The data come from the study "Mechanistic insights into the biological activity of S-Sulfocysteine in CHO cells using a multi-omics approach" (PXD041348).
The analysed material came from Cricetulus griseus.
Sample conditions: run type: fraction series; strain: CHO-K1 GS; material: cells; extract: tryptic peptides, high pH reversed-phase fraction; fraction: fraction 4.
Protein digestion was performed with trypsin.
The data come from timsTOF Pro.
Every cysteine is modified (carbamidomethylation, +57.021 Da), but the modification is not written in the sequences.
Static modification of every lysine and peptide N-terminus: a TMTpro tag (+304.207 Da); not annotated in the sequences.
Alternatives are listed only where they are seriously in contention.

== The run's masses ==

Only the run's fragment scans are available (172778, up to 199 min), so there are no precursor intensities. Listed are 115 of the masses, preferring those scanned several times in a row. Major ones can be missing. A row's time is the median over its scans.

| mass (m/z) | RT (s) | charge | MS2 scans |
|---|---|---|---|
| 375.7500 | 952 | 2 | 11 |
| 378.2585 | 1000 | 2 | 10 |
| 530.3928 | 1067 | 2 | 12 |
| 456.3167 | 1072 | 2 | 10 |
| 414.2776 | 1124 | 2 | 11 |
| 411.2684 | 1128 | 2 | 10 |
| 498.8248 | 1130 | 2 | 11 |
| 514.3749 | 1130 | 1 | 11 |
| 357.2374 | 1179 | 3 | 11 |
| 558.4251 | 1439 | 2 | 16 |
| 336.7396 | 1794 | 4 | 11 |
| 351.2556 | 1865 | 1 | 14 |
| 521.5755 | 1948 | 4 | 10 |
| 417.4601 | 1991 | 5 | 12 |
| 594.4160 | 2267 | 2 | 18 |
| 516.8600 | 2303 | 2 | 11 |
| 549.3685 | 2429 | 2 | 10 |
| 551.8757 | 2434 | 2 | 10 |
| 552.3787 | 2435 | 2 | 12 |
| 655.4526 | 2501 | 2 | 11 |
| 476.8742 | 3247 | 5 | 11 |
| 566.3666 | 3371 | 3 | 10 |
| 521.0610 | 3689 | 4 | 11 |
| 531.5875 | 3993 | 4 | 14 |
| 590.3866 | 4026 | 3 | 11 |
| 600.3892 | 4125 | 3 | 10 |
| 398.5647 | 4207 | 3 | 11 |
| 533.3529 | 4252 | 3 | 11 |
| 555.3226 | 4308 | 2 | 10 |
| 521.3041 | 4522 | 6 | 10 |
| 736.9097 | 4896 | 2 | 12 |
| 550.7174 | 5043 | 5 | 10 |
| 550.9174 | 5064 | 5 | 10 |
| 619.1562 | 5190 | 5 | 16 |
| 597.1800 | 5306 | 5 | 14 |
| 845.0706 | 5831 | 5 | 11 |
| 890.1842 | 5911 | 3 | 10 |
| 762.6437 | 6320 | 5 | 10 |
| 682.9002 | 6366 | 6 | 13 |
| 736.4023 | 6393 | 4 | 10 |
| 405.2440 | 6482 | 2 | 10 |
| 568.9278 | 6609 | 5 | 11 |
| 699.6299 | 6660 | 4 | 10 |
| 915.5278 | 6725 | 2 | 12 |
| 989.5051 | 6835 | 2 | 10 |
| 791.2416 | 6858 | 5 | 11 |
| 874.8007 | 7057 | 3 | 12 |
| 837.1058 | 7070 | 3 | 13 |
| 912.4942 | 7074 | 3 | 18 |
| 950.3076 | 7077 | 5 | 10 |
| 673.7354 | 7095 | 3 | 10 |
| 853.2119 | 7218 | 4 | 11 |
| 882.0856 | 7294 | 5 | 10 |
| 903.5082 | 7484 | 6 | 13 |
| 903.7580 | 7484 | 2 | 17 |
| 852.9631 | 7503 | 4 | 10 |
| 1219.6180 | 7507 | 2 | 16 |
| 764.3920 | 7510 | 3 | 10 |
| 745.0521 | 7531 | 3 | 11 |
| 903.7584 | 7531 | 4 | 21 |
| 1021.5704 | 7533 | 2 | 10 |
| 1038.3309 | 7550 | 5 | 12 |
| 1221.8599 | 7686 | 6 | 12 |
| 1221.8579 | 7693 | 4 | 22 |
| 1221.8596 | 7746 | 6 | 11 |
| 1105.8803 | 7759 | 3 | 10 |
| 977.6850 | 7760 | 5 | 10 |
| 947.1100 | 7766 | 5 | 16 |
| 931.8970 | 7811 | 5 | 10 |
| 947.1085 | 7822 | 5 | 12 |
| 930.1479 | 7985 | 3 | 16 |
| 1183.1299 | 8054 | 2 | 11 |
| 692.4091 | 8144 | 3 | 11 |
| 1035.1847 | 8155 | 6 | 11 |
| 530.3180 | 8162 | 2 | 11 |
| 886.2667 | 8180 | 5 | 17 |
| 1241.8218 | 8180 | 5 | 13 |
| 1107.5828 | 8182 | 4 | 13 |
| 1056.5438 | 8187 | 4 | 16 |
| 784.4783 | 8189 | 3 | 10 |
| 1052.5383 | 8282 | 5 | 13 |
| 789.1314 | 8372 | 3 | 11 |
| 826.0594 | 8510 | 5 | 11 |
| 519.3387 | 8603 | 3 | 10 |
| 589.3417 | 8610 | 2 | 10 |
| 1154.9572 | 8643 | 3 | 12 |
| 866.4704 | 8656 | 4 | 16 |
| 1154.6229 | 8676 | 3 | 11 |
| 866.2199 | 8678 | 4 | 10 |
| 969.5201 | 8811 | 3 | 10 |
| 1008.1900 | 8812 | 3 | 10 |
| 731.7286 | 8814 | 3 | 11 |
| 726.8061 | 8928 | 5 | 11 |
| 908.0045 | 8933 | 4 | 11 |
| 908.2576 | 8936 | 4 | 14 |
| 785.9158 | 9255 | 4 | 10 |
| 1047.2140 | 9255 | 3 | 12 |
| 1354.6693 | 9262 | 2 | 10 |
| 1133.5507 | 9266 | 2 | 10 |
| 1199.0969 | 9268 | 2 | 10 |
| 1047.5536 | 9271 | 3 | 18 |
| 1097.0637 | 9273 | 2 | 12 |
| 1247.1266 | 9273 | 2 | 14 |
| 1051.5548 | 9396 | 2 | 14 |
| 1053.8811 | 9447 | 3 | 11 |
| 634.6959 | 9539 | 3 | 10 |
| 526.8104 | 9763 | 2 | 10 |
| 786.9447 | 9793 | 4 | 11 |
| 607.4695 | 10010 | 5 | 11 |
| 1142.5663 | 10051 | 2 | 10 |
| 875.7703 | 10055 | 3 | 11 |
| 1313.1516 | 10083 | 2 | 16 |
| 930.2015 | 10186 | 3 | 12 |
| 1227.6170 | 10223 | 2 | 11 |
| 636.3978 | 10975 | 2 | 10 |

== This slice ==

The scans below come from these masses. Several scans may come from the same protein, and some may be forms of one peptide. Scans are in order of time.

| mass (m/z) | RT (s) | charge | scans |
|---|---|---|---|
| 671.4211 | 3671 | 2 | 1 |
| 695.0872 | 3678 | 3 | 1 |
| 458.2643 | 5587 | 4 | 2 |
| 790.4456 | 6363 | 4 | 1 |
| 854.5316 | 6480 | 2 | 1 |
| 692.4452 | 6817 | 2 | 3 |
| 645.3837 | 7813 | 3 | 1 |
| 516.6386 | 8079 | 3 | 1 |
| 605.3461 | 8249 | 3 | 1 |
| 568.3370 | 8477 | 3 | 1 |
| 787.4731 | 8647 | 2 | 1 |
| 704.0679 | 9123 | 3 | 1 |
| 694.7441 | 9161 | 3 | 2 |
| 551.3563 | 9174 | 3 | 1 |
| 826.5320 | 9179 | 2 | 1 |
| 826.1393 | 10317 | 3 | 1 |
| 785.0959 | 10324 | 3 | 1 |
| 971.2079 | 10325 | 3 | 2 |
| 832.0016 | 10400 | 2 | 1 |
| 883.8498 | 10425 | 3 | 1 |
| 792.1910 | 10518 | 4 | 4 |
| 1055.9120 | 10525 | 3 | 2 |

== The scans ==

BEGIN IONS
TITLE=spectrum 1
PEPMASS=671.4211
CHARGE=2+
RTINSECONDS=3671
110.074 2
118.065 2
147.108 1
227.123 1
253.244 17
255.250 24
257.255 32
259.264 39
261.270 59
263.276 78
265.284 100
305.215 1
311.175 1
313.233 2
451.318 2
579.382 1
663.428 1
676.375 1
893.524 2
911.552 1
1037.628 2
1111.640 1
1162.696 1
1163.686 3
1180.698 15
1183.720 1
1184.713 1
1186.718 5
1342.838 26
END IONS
Suggested sequence: no reliable match

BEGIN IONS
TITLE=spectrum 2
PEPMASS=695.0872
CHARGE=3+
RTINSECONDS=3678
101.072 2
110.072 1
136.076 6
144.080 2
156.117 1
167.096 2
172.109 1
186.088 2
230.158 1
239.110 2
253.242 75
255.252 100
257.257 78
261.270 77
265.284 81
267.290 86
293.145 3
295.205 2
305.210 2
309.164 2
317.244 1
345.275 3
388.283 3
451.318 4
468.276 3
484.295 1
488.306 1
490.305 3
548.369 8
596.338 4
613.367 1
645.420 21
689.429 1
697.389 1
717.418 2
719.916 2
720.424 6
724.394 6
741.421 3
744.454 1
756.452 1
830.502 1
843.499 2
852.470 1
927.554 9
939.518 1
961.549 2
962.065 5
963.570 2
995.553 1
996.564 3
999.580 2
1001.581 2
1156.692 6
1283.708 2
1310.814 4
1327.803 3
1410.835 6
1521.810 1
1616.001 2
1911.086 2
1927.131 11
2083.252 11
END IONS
Suggested sequence: YQQKPGQPPK - 90%
Peak labels: y1 +K (451.318), y2 +P (548.369), y3 +P (645.420), y5 +GQ (830.502), y6 +P (927.554), y8²⁺ +QK (744.454), b1 +Y (468.276), b2 +Q (596.338), b3 +Q (724.394), b4 +K (1156.692), b7²⁺ +PGQ (719.916), y4-NH3 (756.452), prec (2083.252), immonium Q (101.072), immonium Y (136.076)

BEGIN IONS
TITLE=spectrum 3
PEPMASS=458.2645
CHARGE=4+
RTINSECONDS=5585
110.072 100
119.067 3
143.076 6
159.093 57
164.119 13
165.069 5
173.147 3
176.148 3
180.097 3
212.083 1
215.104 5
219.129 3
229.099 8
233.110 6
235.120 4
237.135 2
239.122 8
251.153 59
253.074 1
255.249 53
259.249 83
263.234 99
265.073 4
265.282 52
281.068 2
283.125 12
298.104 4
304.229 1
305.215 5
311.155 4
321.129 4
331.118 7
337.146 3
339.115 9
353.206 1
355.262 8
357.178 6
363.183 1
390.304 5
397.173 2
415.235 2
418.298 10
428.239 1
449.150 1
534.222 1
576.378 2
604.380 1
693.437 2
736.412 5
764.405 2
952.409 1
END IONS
Suggested sequence: LWCHVHLEK - 90%
Source protein: Tyrosine-protein kinase BAZ1B (Baz1b, A0A8C2QBZ6)
Peak labels: y3 +LEK (693.437), b1 +L (418.298), b2 +W (604.380), b3 +C (764.405), a1 (390.304), a2 (576.378), a3 (736.412), int. CHVH (534.222), immonium H (110.072), immonium W (159.093), tag ion (305.215)

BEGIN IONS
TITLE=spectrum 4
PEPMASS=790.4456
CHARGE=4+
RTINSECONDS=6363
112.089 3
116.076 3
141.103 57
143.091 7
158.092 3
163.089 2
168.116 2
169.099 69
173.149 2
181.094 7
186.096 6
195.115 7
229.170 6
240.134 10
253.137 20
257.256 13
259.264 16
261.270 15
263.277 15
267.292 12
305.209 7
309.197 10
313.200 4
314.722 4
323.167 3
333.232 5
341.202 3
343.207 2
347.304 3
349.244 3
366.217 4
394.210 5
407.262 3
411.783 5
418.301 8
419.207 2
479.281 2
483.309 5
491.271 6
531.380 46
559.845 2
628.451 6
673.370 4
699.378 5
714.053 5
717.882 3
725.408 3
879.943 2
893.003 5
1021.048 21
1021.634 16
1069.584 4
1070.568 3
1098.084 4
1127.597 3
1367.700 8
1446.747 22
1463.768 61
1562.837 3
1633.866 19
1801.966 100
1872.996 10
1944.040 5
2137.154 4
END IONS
Suggested sequence: LLPPPAAGPPAAPAAVPPAAGQSRPTAPASR - 90%
Source protein: Serine/threonine-protein kinase SIK3 (A0A8C2LEI3)
Peak labels: y7 (699.378), y10 +QSR (1070.568), y11 +G (1127.597), y15 (1463.768), y16 +V (1562.837), y17 +A (1633.866), y19 +PA (1801.966), y20 +A (1872.996), y21 +A (1944.040), y22²⁺ +P (1021.048), y23²⁺ +P (1069.584), y24²⁺ +G (1098.084), b1 +L (418.301), b2 +L (531.380), b8 (1021.634), y1-NH3 (158.092), y15-NH3 (1446.747), int. PAA (240.134), int. PPAAG (394.210)

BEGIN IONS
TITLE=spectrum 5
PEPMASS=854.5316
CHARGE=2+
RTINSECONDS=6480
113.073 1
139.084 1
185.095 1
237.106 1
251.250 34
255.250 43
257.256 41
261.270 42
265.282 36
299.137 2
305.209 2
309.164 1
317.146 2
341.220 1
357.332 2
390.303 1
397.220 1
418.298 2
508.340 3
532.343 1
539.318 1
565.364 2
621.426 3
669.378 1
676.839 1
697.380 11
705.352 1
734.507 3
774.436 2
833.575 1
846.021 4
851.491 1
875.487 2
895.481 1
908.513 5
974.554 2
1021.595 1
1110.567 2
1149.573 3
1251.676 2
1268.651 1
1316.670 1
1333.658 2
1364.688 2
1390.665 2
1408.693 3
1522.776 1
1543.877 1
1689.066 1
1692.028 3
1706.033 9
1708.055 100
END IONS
Suggested sequence: LNQNTVLLGK - 90%
Source protein: Alpha/beta-tubulin-N-acetyltransferase 9 (Nat9, A0A9J7JY19)
Peak labels: y2 +GK (508.340), y3 +L (621.426), y4 +L (734.507), y5 +V (833.575), b1 +L (418.298), b2 +N (532.343), b4 +QN (774.436), b5 +T (875.487), b6 +V (974.554), a1 (390.303), prec-NH3²⁺ (846.021), prec (1708.055)

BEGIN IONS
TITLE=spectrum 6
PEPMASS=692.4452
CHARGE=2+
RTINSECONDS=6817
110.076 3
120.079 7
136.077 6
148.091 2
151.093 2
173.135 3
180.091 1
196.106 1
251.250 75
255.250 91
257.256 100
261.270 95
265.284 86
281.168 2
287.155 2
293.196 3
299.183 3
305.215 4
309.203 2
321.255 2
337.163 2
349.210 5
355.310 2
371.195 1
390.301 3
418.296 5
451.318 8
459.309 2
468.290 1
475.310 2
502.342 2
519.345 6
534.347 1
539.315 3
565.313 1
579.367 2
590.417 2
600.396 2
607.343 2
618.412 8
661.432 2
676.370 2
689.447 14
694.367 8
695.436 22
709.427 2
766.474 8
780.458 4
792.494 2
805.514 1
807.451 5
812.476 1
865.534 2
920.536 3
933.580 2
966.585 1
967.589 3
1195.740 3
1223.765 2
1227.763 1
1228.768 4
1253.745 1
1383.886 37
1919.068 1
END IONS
Suggested sequence: LTVAPFK - 90%
Source protein: Lamina-associated polypeptide 2, isoforms beta/delta/epsilon/gamma (H671_1g3499, A0A061ILB0)
Peak labels: y1 +K (451.318), y3 +PF (695.436), y4 +A (766.474), y5 +V (865.534), y6 +T (966.585), b1 +L (418.296), b2 +T (519.345), b3 +V (618.412), b4 +A (689.447), b3-H2O (600.396), a1 (390.301), a3 (590.417), prec (1383.886), immonium F (120.079), tag ion (305.215)

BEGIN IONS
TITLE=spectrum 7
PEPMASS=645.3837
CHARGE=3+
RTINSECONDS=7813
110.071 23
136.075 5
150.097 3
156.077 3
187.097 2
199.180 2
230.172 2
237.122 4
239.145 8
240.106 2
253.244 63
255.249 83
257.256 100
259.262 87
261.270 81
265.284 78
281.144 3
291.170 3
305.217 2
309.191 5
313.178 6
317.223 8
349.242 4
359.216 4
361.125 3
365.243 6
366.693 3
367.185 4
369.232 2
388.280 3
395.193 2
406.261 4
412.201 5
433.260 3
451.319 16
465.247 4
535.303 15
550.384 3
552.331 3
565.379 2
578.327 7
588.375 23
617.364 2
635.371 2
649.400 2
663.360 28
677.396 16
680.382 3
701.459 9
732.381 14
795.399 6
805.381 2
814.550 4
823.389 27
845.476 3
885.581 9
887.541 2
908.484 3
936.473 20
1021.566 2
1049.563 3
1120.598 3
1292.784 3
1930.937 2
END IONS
Suggested sequence: TEQCLLALLHK - 99%
Source protein: Tyrosine-protein kinase BAZ1B (Baz1b, A0A8C2QBZ6)
Peak labels: y1 +K (451.319), y2 +H (588.375), y3 +L (701.459), y4 +L (814.550), y5 +A (885.581), b1 +T (406.261), b2 +E (535.303), b3 +Q (663.360), b4 +C (823.389), b5 +L (936.473), b6 +L (1049.563), b7 +A (1120.598), b4-H2O (805.381), a3 (635.371), a4 (795.399), a5 (908.484), a6 (1021.566), immonium H (110.071)

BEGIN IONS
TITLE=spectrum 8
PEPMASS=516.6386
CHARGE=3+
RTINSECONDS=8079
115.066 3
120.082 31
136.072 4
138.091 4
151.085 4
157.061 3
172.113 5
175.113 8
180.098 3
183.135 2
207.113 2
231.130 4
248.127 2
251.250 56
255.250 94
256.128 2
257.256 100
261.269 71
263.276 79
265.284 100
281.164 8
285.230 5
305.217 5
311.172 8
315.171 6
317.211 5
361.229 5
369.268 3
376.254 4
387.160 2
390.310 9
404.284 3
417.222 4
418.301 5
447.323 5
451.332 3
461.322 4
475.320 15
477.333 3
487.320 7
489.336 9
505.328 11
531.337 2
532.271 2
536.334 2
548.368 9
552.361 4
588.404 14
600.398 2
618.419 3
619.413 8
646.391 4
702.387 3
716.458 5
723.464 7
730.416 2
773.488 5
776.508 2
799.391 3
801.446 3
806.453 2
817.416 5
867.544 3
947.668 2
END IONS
Suggested sequence: LSLLDSVVNQR - 70%
Source protein: Nesprin-1 (Syne1, A0A9J7K3N8), if the peptide is right
Peak labels: y3 +NQR (417.222), y6 +SVV (702.387), y7 +D (817.416), b1 +L (418.301), b2 +S (505.328), b3 +L (618.419), y7-H2O (799.391), b2-H2O (487.320), b3-H2O (600.398), a1 (390.310), a2 (477.333), tag ion (305.217)

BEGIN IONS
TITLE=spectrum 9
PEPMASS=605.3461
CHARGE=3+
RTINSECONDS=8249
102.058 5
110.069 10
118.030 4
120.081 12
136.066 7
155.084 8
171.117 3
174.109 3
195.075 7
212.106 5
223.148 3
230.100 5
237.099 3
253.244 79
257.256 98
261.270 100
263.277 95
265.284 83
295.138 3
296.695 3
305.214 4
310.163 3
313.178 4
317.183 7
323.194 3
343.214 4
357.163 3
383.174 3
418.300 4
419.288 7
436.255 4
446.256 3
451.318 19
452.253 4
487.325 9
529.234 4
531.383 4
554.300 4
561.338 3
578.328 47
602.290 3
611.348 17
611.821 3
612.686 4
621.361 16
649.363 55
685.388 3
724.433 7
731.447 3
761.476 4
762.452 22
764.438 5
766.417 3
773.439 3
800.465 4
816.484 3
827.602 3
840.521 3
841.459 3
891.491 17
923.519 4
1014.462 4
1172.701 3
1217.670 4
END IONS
Suggested sequence: LCALEQALCK - 99%
Source protein: Nesprin-1 (Syne1, A0A9J7K3N8)
Peak labels: y1 +K (451.318), y2 +C (611.348), y3 +L (724.433), y5 +QA (923.519), b1 +L (418.300), b2 +C (578.328), b3 +A (649.363), b4 +L (762.452), b5 +E (891.491), a3 (621.361), tag ion (305.214)

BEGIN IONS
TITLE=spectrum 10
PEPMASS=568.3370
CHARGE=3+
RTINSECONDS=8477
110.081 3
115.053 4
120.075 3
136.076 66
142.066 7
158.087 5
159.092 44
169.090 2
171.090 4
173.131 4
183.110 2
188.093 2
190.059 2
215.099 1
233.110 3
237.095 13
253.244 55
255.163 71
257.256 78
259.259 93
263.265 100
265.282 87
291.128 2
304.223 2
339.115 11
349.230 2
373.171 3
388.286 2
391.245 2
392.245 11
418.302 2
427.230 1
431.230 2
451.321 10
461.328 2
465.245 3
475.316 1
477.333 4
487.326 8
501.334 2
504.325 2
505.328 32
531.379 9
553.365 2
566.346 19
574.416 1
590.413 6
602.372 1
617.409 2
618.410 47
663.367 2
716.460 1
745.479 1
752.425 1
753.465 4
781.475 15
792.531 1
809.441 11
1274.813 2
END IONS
Suggested sequence: SLLYIGWDK - 99%
Source protein: Proteasome subunit alpha type (Psma4, G3H0C2)
Peak labels: y1 +K (451.321), y2 +D (566.346), y3 +W (752.425), y4 +G (809.441), b1 +S (392.245), b2 +L (505.328), b3 +L (618.410), b4 +Y (781.475), a2 (477.333), a3 (590.413), immonium Y (136.076), immonium W (159.092)

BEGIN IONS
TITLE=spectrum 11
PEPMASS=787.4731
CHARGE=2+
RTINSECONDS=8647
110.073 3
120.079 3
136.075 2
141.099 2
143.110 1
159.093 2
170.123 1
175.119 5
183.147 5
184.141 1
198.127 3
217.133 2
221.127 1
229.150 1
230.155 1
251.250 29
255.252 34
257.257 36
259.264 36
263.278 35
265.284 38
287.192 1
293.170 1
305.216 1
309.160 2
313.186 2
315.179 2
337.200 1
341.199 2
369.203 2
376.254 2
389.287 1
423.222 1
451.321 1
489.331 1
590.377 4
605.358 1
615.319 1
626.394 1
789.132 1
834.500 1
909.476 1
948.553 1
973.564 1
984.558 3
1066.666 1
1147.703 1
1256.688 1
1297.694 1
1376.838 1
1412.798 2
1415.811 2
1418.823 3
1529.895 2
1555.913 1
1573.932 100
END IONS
Suggested sequence: ALTPFNPLAGLR - 60%
Source protein: 1-acylglycerol-3-phosphate O-acyltransferase ABHD5 (H671_4g12878, A0A061I386), if the peptide is right
Peak labels: y1 +R (175.119), y6 (626.394), y9 +PFN (984.558), b1 +A (376.254), b2 +L (489.331), b3 +T (590.377), b5 +PF (834.500), b6 +N (948.553), prec (1573.932), immonium F (120.079)

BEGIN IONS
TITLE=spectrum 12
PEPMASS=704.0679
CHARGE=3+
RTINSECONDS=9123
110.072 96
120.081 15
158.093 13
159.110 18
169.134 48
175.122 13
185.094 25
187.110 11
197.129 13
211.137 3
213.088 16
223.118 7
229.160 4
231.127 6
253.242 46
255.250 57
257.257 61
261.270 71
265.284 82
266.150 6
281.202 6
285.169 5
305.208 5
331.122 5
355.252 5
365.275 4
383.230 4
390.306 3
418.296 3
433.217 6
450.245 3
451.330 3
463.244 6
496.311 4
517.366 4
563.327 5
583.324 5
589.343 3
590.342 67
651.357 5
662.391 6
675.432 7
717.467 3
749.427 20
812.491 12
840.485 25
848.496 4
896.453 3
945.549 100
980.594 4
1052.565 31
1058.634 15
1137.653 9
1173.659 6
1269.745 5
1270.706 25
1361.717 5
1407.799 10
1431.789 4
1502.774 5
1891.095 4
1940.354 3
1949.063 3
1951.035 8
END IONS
Suggested sequence: IGDLHPDIPVSVIFGAR - 99%
Source protein: 1-acylglycerol-3-phosphate O-acyltransferase ABHD5 (H671_4g12878, A0A061I386)
Peak labels: y4 (450.245), y5 +I (563.327), y6 +V (662.391), y7 +S (749.427), y8 +V (848.496), y9 +P (945.549), y10 +I (1058.634), y11 +D (1173.659), y12 +P (1270.706), b1 +I (418.296), b3 +GD (590.342), b5 +LH (840.485), b7 +PD (1052.565), b8²⁺ +I (583.324), y1-NH3 (158.093), y4-NH3 (433.217), a1 (390.306), a5 (812.491), int. PV-CO (169.134), int. PV (197.129), int. PD (213.088), int. PVSV (383.230), int. PVSVI (496.311), immonium H (110.072), immonium F (120.081)

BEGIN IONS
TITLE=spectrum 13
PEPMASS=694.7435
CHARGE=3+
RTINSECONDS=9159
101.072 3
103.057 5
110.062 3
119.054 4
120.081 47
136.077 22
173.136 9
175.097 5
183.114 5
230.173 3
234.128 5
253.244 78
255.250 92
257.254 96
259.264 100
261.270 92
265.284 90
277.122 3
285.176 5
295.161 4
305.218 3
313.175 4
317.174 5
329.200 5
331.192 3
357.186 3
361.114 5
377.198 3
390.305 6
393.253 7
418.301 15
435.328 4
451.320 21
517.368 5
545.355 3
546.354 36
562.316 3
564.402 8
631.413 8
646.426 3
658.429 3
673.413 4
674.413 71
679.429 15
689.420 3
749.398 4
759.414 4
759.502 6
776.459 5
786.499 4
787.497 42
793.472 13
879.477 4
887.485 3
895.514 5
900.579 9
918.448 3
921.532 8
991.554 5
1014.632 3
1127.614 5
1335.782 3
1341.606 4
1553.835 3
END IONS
Suggested sequence: LQQILNFQNDLK - 99%
Source protein: Nesprin-1 (Syne1, A0A9J7K3N8)
Peak labels: y1 +K (451.320), y2 +L (564.402), y3 +D (679.429), y4 +N (793.472), y5 +Q (921.532), b1 +L (418.301), b2 +Q (546.354), b3 +Q (674.413), b4 +I (787.497), b5 +L (900.579), b6 +N (1014.632), a1 (390.305), a3 (646.426), a4 (759.502), immonium Q (101.072), immonium F (120.081)

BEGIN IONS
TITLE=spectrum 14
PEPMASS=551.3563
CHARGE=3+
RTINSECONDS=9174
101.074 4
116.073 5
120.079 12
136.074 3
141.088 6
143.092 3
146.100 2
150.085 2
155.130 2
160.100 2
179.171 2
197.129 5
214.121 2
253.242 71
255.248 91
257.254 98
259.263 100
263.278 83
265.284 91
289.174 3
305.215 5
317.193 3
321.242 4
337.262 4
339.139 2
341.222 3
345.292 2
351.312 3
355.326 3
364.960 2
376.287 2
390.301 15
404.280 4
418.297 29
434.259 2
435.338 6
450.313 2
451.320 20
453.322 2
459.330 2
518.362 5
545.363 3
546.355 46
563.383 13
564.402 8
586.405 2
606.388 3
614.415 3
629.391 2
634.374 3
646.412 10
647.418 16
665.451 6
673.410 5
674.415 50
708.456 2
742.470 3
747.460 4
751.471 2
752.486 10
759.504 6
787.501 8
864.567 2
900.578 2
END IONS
Suggested sequence: IQQLLSTLK - 99%
Source protein: Disco-interacting protein 2 homolog B isoform X2 (Dip2b, A0A9J7F6K9)
Peak labels: y1 +K (451.320), y2 +L (564.402), y3 +T (665.451), y4 +S (752.486), b1 +I (418.297), b2 +Q (546.355), b3 +Q (674.415), b4 +L (787.501), b5 +L (900.578), a1 (390.301), a2 (518.362), a3 (646.412), a4 (759.504), prec-H2O³⁺ (545.363), tag ion (305.215)

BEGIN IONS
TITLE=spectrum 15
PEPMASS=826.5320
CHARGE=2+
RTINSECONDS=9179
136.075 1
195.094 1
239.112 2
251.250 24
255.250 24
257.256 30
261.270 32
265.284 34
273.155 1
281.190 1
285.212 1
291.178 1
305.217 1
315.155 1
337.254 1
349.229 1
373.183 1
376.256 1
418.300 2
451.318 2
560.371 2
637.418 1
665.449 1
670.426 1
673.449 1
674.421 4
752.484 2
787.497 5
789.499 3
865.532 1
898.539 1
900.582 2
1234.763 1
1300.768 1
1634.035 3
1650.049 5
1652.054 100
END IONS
The same neutral mass as scan 14, in a different charge state and at about the same time. Shared peaks include scan 14's b1, b3, b4, b5, y1, y3 and y4.
Suggested sequence: IQQLLSTLK - 90%
Source protein: Disco-interacting protein 2 homolog B isoform X2 (Dip2b, A0A9J7F6K9)
Peak labels: y1 +K (451.318), y3 +TL (665.449), y4 +S (752.484), y8 (1234.763), b1 +I (418.300), b3 +QQ (674.421), b4 +L (787.497), b5 +L (900.582), prec (1652.054)

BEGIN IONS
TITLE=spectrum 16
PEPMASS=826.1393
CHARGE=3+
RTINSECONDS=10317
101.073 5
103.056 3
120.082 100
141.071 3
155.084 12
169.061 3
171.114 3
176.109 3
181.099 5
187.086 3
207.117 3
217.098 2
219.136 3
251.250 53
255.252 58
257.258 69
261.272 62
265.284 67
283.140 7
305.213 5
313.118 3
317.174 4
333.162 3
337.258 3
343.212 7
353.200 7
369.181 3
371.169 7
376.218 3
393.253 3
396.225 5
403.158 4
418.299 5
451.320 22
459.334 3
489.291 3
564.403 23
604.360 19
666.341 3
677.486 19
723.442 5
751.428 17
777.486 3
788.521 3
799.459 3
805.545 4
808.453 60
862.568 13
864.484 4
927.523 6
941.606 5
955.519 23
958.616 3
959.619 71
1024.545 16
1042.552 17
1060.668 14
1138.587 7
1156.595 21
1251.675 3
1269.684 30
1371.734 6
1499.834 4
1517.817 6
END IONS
Suggested sequence: IADFGFSNLFTPGQLLK - 99%
Source protein: Serine/threonine-protein kinase SIK3 (A0A8C2LEI3)
Peak labels: y1 +K (451.320), y2 +L (564.403), y3 +L (677.486), y4 +Q (805.545), y5 +G (862.568), y6 +P (959.619), y7 +T (1060.668), b1 +I (418.299), b3 +AD (604.360), b4 +F (751.428), b5 +G (808.453), b6 +F (955.519), b7 +S (1042.552), b8 +N (1156.595), b9 +L (1269.684), y4-NH3 (788.521), b7-H2O (1024.545), b8-H2O (1138.587), b9-H2O (1251.675), a6 (927.523), int. PGQ (283.140), int. PGQL (396.225), immonium F (120.082), tag ion (305.213)

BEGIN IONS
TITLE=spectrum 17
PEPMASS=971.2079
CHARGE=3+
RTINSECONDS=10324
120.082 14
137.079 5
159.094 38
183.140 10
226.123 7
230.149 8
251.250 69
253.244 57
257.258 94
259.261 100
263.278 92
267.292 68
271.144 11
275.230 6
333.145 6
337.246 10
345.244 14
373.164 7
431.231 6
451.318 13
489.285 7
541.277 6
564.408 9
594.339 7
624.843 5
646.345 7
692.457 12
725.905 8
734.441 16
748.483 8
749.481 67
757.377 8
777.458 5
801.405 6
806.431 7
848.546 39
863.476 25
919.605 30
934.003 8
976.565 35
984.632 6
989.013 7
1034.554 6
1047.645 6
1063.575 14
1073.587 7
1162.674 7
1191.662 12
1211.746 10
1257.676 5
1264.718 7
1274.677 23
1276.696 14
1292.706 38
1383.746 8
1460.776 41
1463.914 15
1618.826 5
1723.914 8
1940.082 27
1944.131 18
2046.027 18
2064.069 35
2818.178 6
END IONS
Suggested sequence: STLQELSQTWASLDQAVGQLK - 99%
Source protein: Nesprin-1 (Syne1, A0A9J7K3N8)
Peak labels: y1 +K (451.318), y2 +L (564.408), y3 +Q (692.457), y4 +G (749.481), y5 +V (848.546), y6 +A (919.605), y7 +Q (1047.645), y8 +D (1162.674), b4 (734.441), b5 +E (863.476), b6 +L (976.565), b7 +S (1063.575), b8 +Q (1191.662), b9 +T (1292.706), b16 (2064.069), b9-H2O (1274.677), b10-H2O (1460.776), b12-H2O (1618.826), b16-H2O (2046.027), immonium W (159.094)

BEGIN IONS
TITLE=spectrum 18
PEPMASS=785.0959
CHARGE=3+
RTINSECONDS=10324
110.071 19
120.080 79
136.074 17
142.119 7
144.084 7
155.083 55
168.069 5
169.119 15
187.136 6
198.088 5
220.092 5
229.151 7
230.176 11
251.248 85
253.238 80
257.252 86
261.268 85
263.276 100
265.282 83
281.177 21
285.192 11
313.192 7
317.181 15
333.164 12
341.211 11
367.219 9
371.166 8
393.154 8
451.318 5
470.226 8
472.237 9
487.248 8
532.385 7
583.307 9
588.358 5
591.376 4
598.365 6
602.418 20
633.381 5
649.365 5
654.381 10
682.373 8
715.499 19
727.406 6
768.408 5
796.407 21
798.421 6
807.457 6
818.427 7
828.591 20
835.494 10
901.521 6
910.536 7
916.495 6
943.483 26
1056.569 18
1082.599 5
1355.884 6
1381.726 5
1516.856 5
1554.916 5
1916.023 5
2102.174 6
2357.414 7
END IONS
Suggested sequence: DYVNFLLVQGGVGSLPGISN - 85%
Source protein: Lamina-associated polypeptide 2, isoforms beta/delta/epsilon/gamma (H671_1g3499, A0A061ILB0)
Peak labels: y2 +SN (220.092), y5 +PGI (487.248), b2 +DY (583.307), b3 +V (682.373), b4 +N (796.407), b5 +F (943.483), b6 +L (1056.569), y5-NH3 (470.226), y19-H2O (1916.023), a3 (654.381), immonium F (120.080), immonium Y (136.074)

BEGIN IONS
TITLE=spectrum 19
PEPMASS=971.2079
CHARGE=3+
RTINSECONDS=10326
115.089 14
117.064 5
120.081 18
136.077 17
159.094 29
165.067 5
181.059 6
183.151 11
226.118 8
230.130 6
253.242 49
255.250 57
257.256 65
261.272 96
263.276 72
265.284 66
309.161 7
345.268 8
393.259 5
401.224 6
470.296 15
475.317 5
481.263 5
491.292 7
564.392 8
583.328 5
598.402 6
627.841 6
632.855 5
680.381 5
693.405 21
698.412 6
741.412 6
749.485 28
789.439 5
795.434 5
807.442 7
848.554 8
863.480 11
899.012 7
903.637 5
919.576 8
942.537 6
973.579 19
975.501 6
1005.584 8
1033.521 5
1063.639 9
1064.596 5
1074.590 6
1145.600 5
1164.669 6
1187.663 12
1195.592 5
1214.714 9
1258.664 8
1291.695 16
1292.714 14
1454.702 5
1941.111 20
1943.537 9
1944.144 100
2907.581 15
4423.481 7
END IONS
Same precursor as scan 17 and at about the same time. Recurring here: that scan's b5, b9, y4 and y5.
Suggested sequence: STLQELSQTWASLDQAVGQLK - 90%
Source protein: Nesprin-1 (Syne1, A0A9J7K3N8)
Peak labels: y4 (749.485), y5 +V (848.554), b5 (863.480), b9 (1292.714), immonium W (159.094)

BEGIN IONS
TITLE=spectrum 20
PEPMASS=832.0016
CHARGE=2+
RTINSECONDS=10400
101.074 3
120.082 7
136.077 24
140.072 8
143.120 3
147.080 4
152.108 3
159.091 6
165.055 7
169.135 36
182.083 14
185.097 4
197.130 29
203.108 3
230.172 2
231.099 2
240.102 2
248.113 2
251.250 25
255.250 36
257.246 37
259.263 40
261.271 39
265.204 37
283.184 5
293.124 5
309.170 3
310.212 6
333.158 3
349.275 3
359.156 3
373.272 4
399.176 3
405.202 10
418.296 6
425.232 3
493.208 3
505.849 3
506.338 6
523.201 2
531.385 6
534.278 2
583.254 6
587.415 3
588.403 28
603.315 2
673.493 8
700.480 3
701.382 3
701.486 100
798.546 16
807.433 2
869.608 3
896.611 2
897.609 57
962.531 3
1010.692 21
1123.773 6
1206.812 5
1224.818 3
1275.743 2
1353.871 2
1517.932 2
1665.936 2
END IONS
Suggested sequence: ILGIPVIITEQY - 99%
Source protein: Isochorismatase domain-containing protein 1 (Isoc1, A0A8C2M125)
Peak labels: y1 +Y (182.083), y8 (962.531), b1 +I (418.296), b2 +L (531.385), b3 +G (588.403), b4 +I (701.486), b5 +P (798.546), b6 +V (897.609), b7 +I (1010.692), b8 +I (1123.773), b9 +T (1224.818), b10 +E (1353.871), y4-NH3 (523.201), b9-H2O (1206.812), a4 (673.493), a6 (869.608), int. PV-CO (169.135), int. PV (197.130), int. TE (231.099), int. IPV (310.212), int. TEQ (359.156), immonium Y (136.077)

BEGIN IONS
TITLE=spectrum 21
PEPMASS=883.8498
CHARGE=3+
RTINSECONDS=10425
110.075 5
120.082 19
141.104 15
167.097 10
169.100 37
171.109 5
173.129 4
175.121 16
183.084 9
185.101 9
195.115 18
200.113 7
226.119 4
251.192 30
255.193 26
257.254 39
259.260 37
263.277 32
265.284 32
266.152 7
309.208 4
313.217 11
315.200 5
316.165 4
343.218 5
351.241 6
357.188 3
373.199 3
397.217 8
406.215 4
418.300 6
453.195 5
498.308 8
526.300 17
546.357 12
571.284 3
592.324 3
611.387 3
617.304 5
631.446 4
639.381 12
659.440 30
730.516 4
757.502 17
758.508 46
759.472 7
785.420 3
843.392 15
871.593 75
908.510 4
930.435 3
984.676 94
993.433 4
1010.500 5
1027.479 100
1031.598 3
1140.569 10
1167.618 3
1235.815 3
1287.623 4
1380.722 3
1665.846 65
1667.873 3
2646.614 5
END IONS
Suggested sequence: LQLVLLPPALFIPSPENEAQR - 99%
Source protein: dipeptidyl-peptidase IV (Dpp9, A0A9J7FZ63)
Peak labels: y1 +R (175.121), y5 (617.304), y7 +PE (843.392), y8 +S (930.435), y9 +P (1027.479), y10 +I (1140.569), y11 +F (1287.623), y15 (1665.846), b1 +L (418.300), b2 +Q (546.357), b3 +L (659.440), b4 +V (758.508), b5 +L (871.593), b6 +L (984.676), y3-NH3 (357.188), a3 (631.446), a4 (730.516), int. PPA (266.152), int. PPALF (526.300), immonium F (120.082)

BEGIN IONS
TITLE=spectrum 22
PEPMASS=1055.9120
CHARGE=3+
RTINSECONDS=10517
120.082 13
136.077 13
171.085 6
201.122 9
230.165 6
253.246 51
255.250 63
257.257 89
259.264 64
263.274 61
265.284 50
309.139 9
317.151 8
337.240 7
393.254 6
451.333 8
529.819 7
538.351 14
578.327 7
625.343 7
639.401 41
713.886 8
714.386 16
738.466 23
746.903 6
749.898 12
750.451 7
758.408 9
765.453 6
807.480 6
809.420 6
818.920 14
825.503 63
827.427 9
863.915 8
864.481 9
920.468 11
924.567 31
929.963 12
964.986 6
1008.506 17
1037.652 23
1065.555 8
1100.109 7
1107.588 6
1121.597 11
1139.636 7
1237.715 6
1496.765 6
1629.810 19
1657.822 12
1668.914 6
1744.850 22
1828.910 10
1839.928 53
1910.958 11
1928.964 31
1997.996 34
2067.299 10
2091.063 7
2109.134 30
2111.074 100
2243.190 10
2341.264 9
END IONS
Suggested sequence: HVVDATLQEEACSLASLLVSVTSK - 90%
Source protein: Exosome component 7 (H671_4g13215, A0A061I7R7)
Peak labels: y2 +SK (538.351), y3 +T (639.401), y4 +V (738.466), y5 +S (825.503), y6 +V (924.567), y7 +L (1037.652), b10²⁺ (713.886), b12 +AC (1657.822), b13 +S (1744.850), b15 +LA (1928.964), b15²⁺ (964.986), b16²⁺ +S (1008.506), b18²⁺ +LL (1121.597), b19 +V (2341.264), y5-H2O (807.480), y17-NH3 (2109.134), b13-H2O²⁺ (863.915), b14-H2O (1839.928), b14-H2O²⁺ (920.468), b15-H2O (1910.958), b16-H2O (1997.996), b17-H2O (2111.074), int. SL (201.122)

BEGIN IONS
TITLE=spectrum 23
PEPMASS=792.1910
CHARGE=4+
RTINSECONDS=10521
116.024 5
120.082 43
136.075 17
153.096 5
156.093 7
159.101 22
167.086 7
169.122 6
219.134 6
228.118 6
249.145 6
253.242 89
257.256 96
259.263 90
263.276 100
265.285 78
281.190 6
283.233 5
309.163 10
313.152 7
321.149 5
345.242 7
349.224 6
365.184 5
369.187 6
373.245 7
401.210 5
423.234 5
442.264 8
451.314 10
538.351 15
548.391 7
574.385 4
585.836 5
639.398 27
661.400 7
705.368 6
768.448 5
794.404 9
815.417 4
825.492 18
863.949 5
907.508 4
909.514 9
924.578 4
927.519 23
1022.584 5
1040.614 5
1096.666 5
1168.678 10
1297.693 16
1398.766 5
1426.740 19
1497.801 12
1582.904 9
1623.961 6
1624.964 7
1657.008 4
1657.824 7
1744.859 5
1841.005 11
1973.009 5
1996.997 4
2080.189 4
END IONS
Same neutral mass as scan 22, in a different charge state and at about the same time. The peaks in common include that scan's b12, b13, y2, y3, y5 and y6.
Suggested sequence: HVVDATLQEEACSLASLLVSVTSK - 99%
Source protein: Exosome component 7 (H671_4g13215, A0A061I7R7)
Peak labels: y1 +K (451.314), y2 +S (538.351), y3 +T (639.398), y5 +SV (825.492), y6 +V (924.578), b6 (927.519), b7 +L (1040.614), b8 +Q (1168.678), b9 +E (1297.693), b10 +E (1426.740), b11 +A (1497.801), b12 +C (1657.824), b13 +S (1744.859), b6-H2O (909.514), b7-H2O (1022.584), b10-NH3²⁺ (705.368)

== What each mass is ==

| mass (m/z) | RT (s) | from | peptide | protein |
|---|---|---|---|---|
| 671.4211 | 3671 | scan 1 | unlabelled | - |
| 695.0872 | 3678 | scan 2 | YQQKPGQPPK | - |
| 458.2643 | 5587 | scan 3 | LWCHVHLEK | Baz1b |
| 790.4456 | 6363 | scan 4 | LLPPPAAGPPAAPAAVPPAAGQSRPTAPASR | Serine/threonine-protein kinase SIK3 (A0A8C2LEI3) |
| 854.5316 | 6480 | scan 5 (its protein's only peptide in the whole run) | LNQNTVLLGK | Nat9 (rests on one peptide) |
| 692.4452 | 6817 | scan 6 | LTVAPFK | Lamina-associated polypeptide 2, isoforms beta/delta/epsilon/gamma (A0A061ILB0) |
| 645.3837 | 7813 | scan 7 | TEQCLLALLHK | Baz1b |
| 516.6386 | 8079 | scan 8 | LSLLDSVVNQR (uncertain) | Syne1, if the peptide is right |
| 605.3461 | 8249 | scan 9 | LCALEQALCK | Syne1 |
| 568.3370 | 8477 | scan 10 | SLLYIGWDK | Psma4 |
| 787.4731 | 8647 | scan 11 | ALTPFNPLAGLR (uncertain) | 1-acylglycerol-3-phosphate O-acyltransferase ABHD5 (A0A061I386), if the peptide is right |
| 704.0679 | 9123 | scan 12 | IGDLHPDIPVSVIFGAR | 1-acylglycerol-3-phosphate O-acyltransferase ABHD5 (A0A061I386) |
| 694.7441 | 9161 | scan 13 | LQQILNFQNDLK | Syne1 |
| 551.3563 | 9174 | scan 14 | IQQLLSTLK | Dip2b |
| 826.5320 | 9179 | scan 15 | IQQLLSTLK | Dip2b |
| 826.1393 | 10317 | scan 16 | IADFGFSNLFTPGQLLK | Serine/threonine-protein kinase SIK3 (A0A8C2LEI3) |
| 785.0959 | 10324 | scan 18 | DYVNFLLVQGGVGSLPGISN | Lamina-associated polypeptide 2, isoforms beta/delta/epsilon/gamma (A0A061ILB0) |
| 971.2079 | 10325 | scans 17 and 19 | STLQELSQTWASLDQAVGQLK | Syne1 |
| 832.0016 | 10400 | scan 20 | ILGIPVIITEQY | Isoc1 |
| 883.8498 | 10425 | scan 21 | LQLVLLPPALFIPSPENEAQR | Dpp9 |
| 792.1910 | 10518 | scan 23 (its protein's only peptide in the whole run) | HVVDATLQEEACSLASLLVSVTSK | Exosome component 7 (A0A061I7R7) (rests on one peptide) |
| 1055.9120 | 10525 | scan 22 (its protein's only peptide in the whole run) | HVVDATLQEEACSLASLLVSVTSK | Exosome component 7 (A0A061I7R7) (rests on one peptide) |

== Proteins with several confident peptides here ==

- Scans 3 and 7: 2 peptides of Tyrosine-protein kinase BAZ1B (Baz1b, A0A8C2QBZ6). These scans cover residues 336-344 and 1429-1439 of its 1480 residues.
- Scans 4 and 16: 2 peptides of Serine/threonine-protein kinase SIK3 (A0A8C2LEI3). These scans cover residues 26-56 and 204-220 of its 1369 residues.
- Scans 6 and 18: 2 peptides of Lamina-associated polypeptide 2, isoforms beta/delta/epsilon/gamma (H671_1g3499, A0A061ILB0). These scans cover residues 377-396 and 666-672 of its 965 residues.
- Scans 9, 13, 17 and 19: 3 peptides of Nesprin-1 (Syne1, A0A9J7K3N8). These scans cover residues 6472-6483, 7091-7111 and 7322-7331 of its 8807 residues. Scan 8 may belong here too.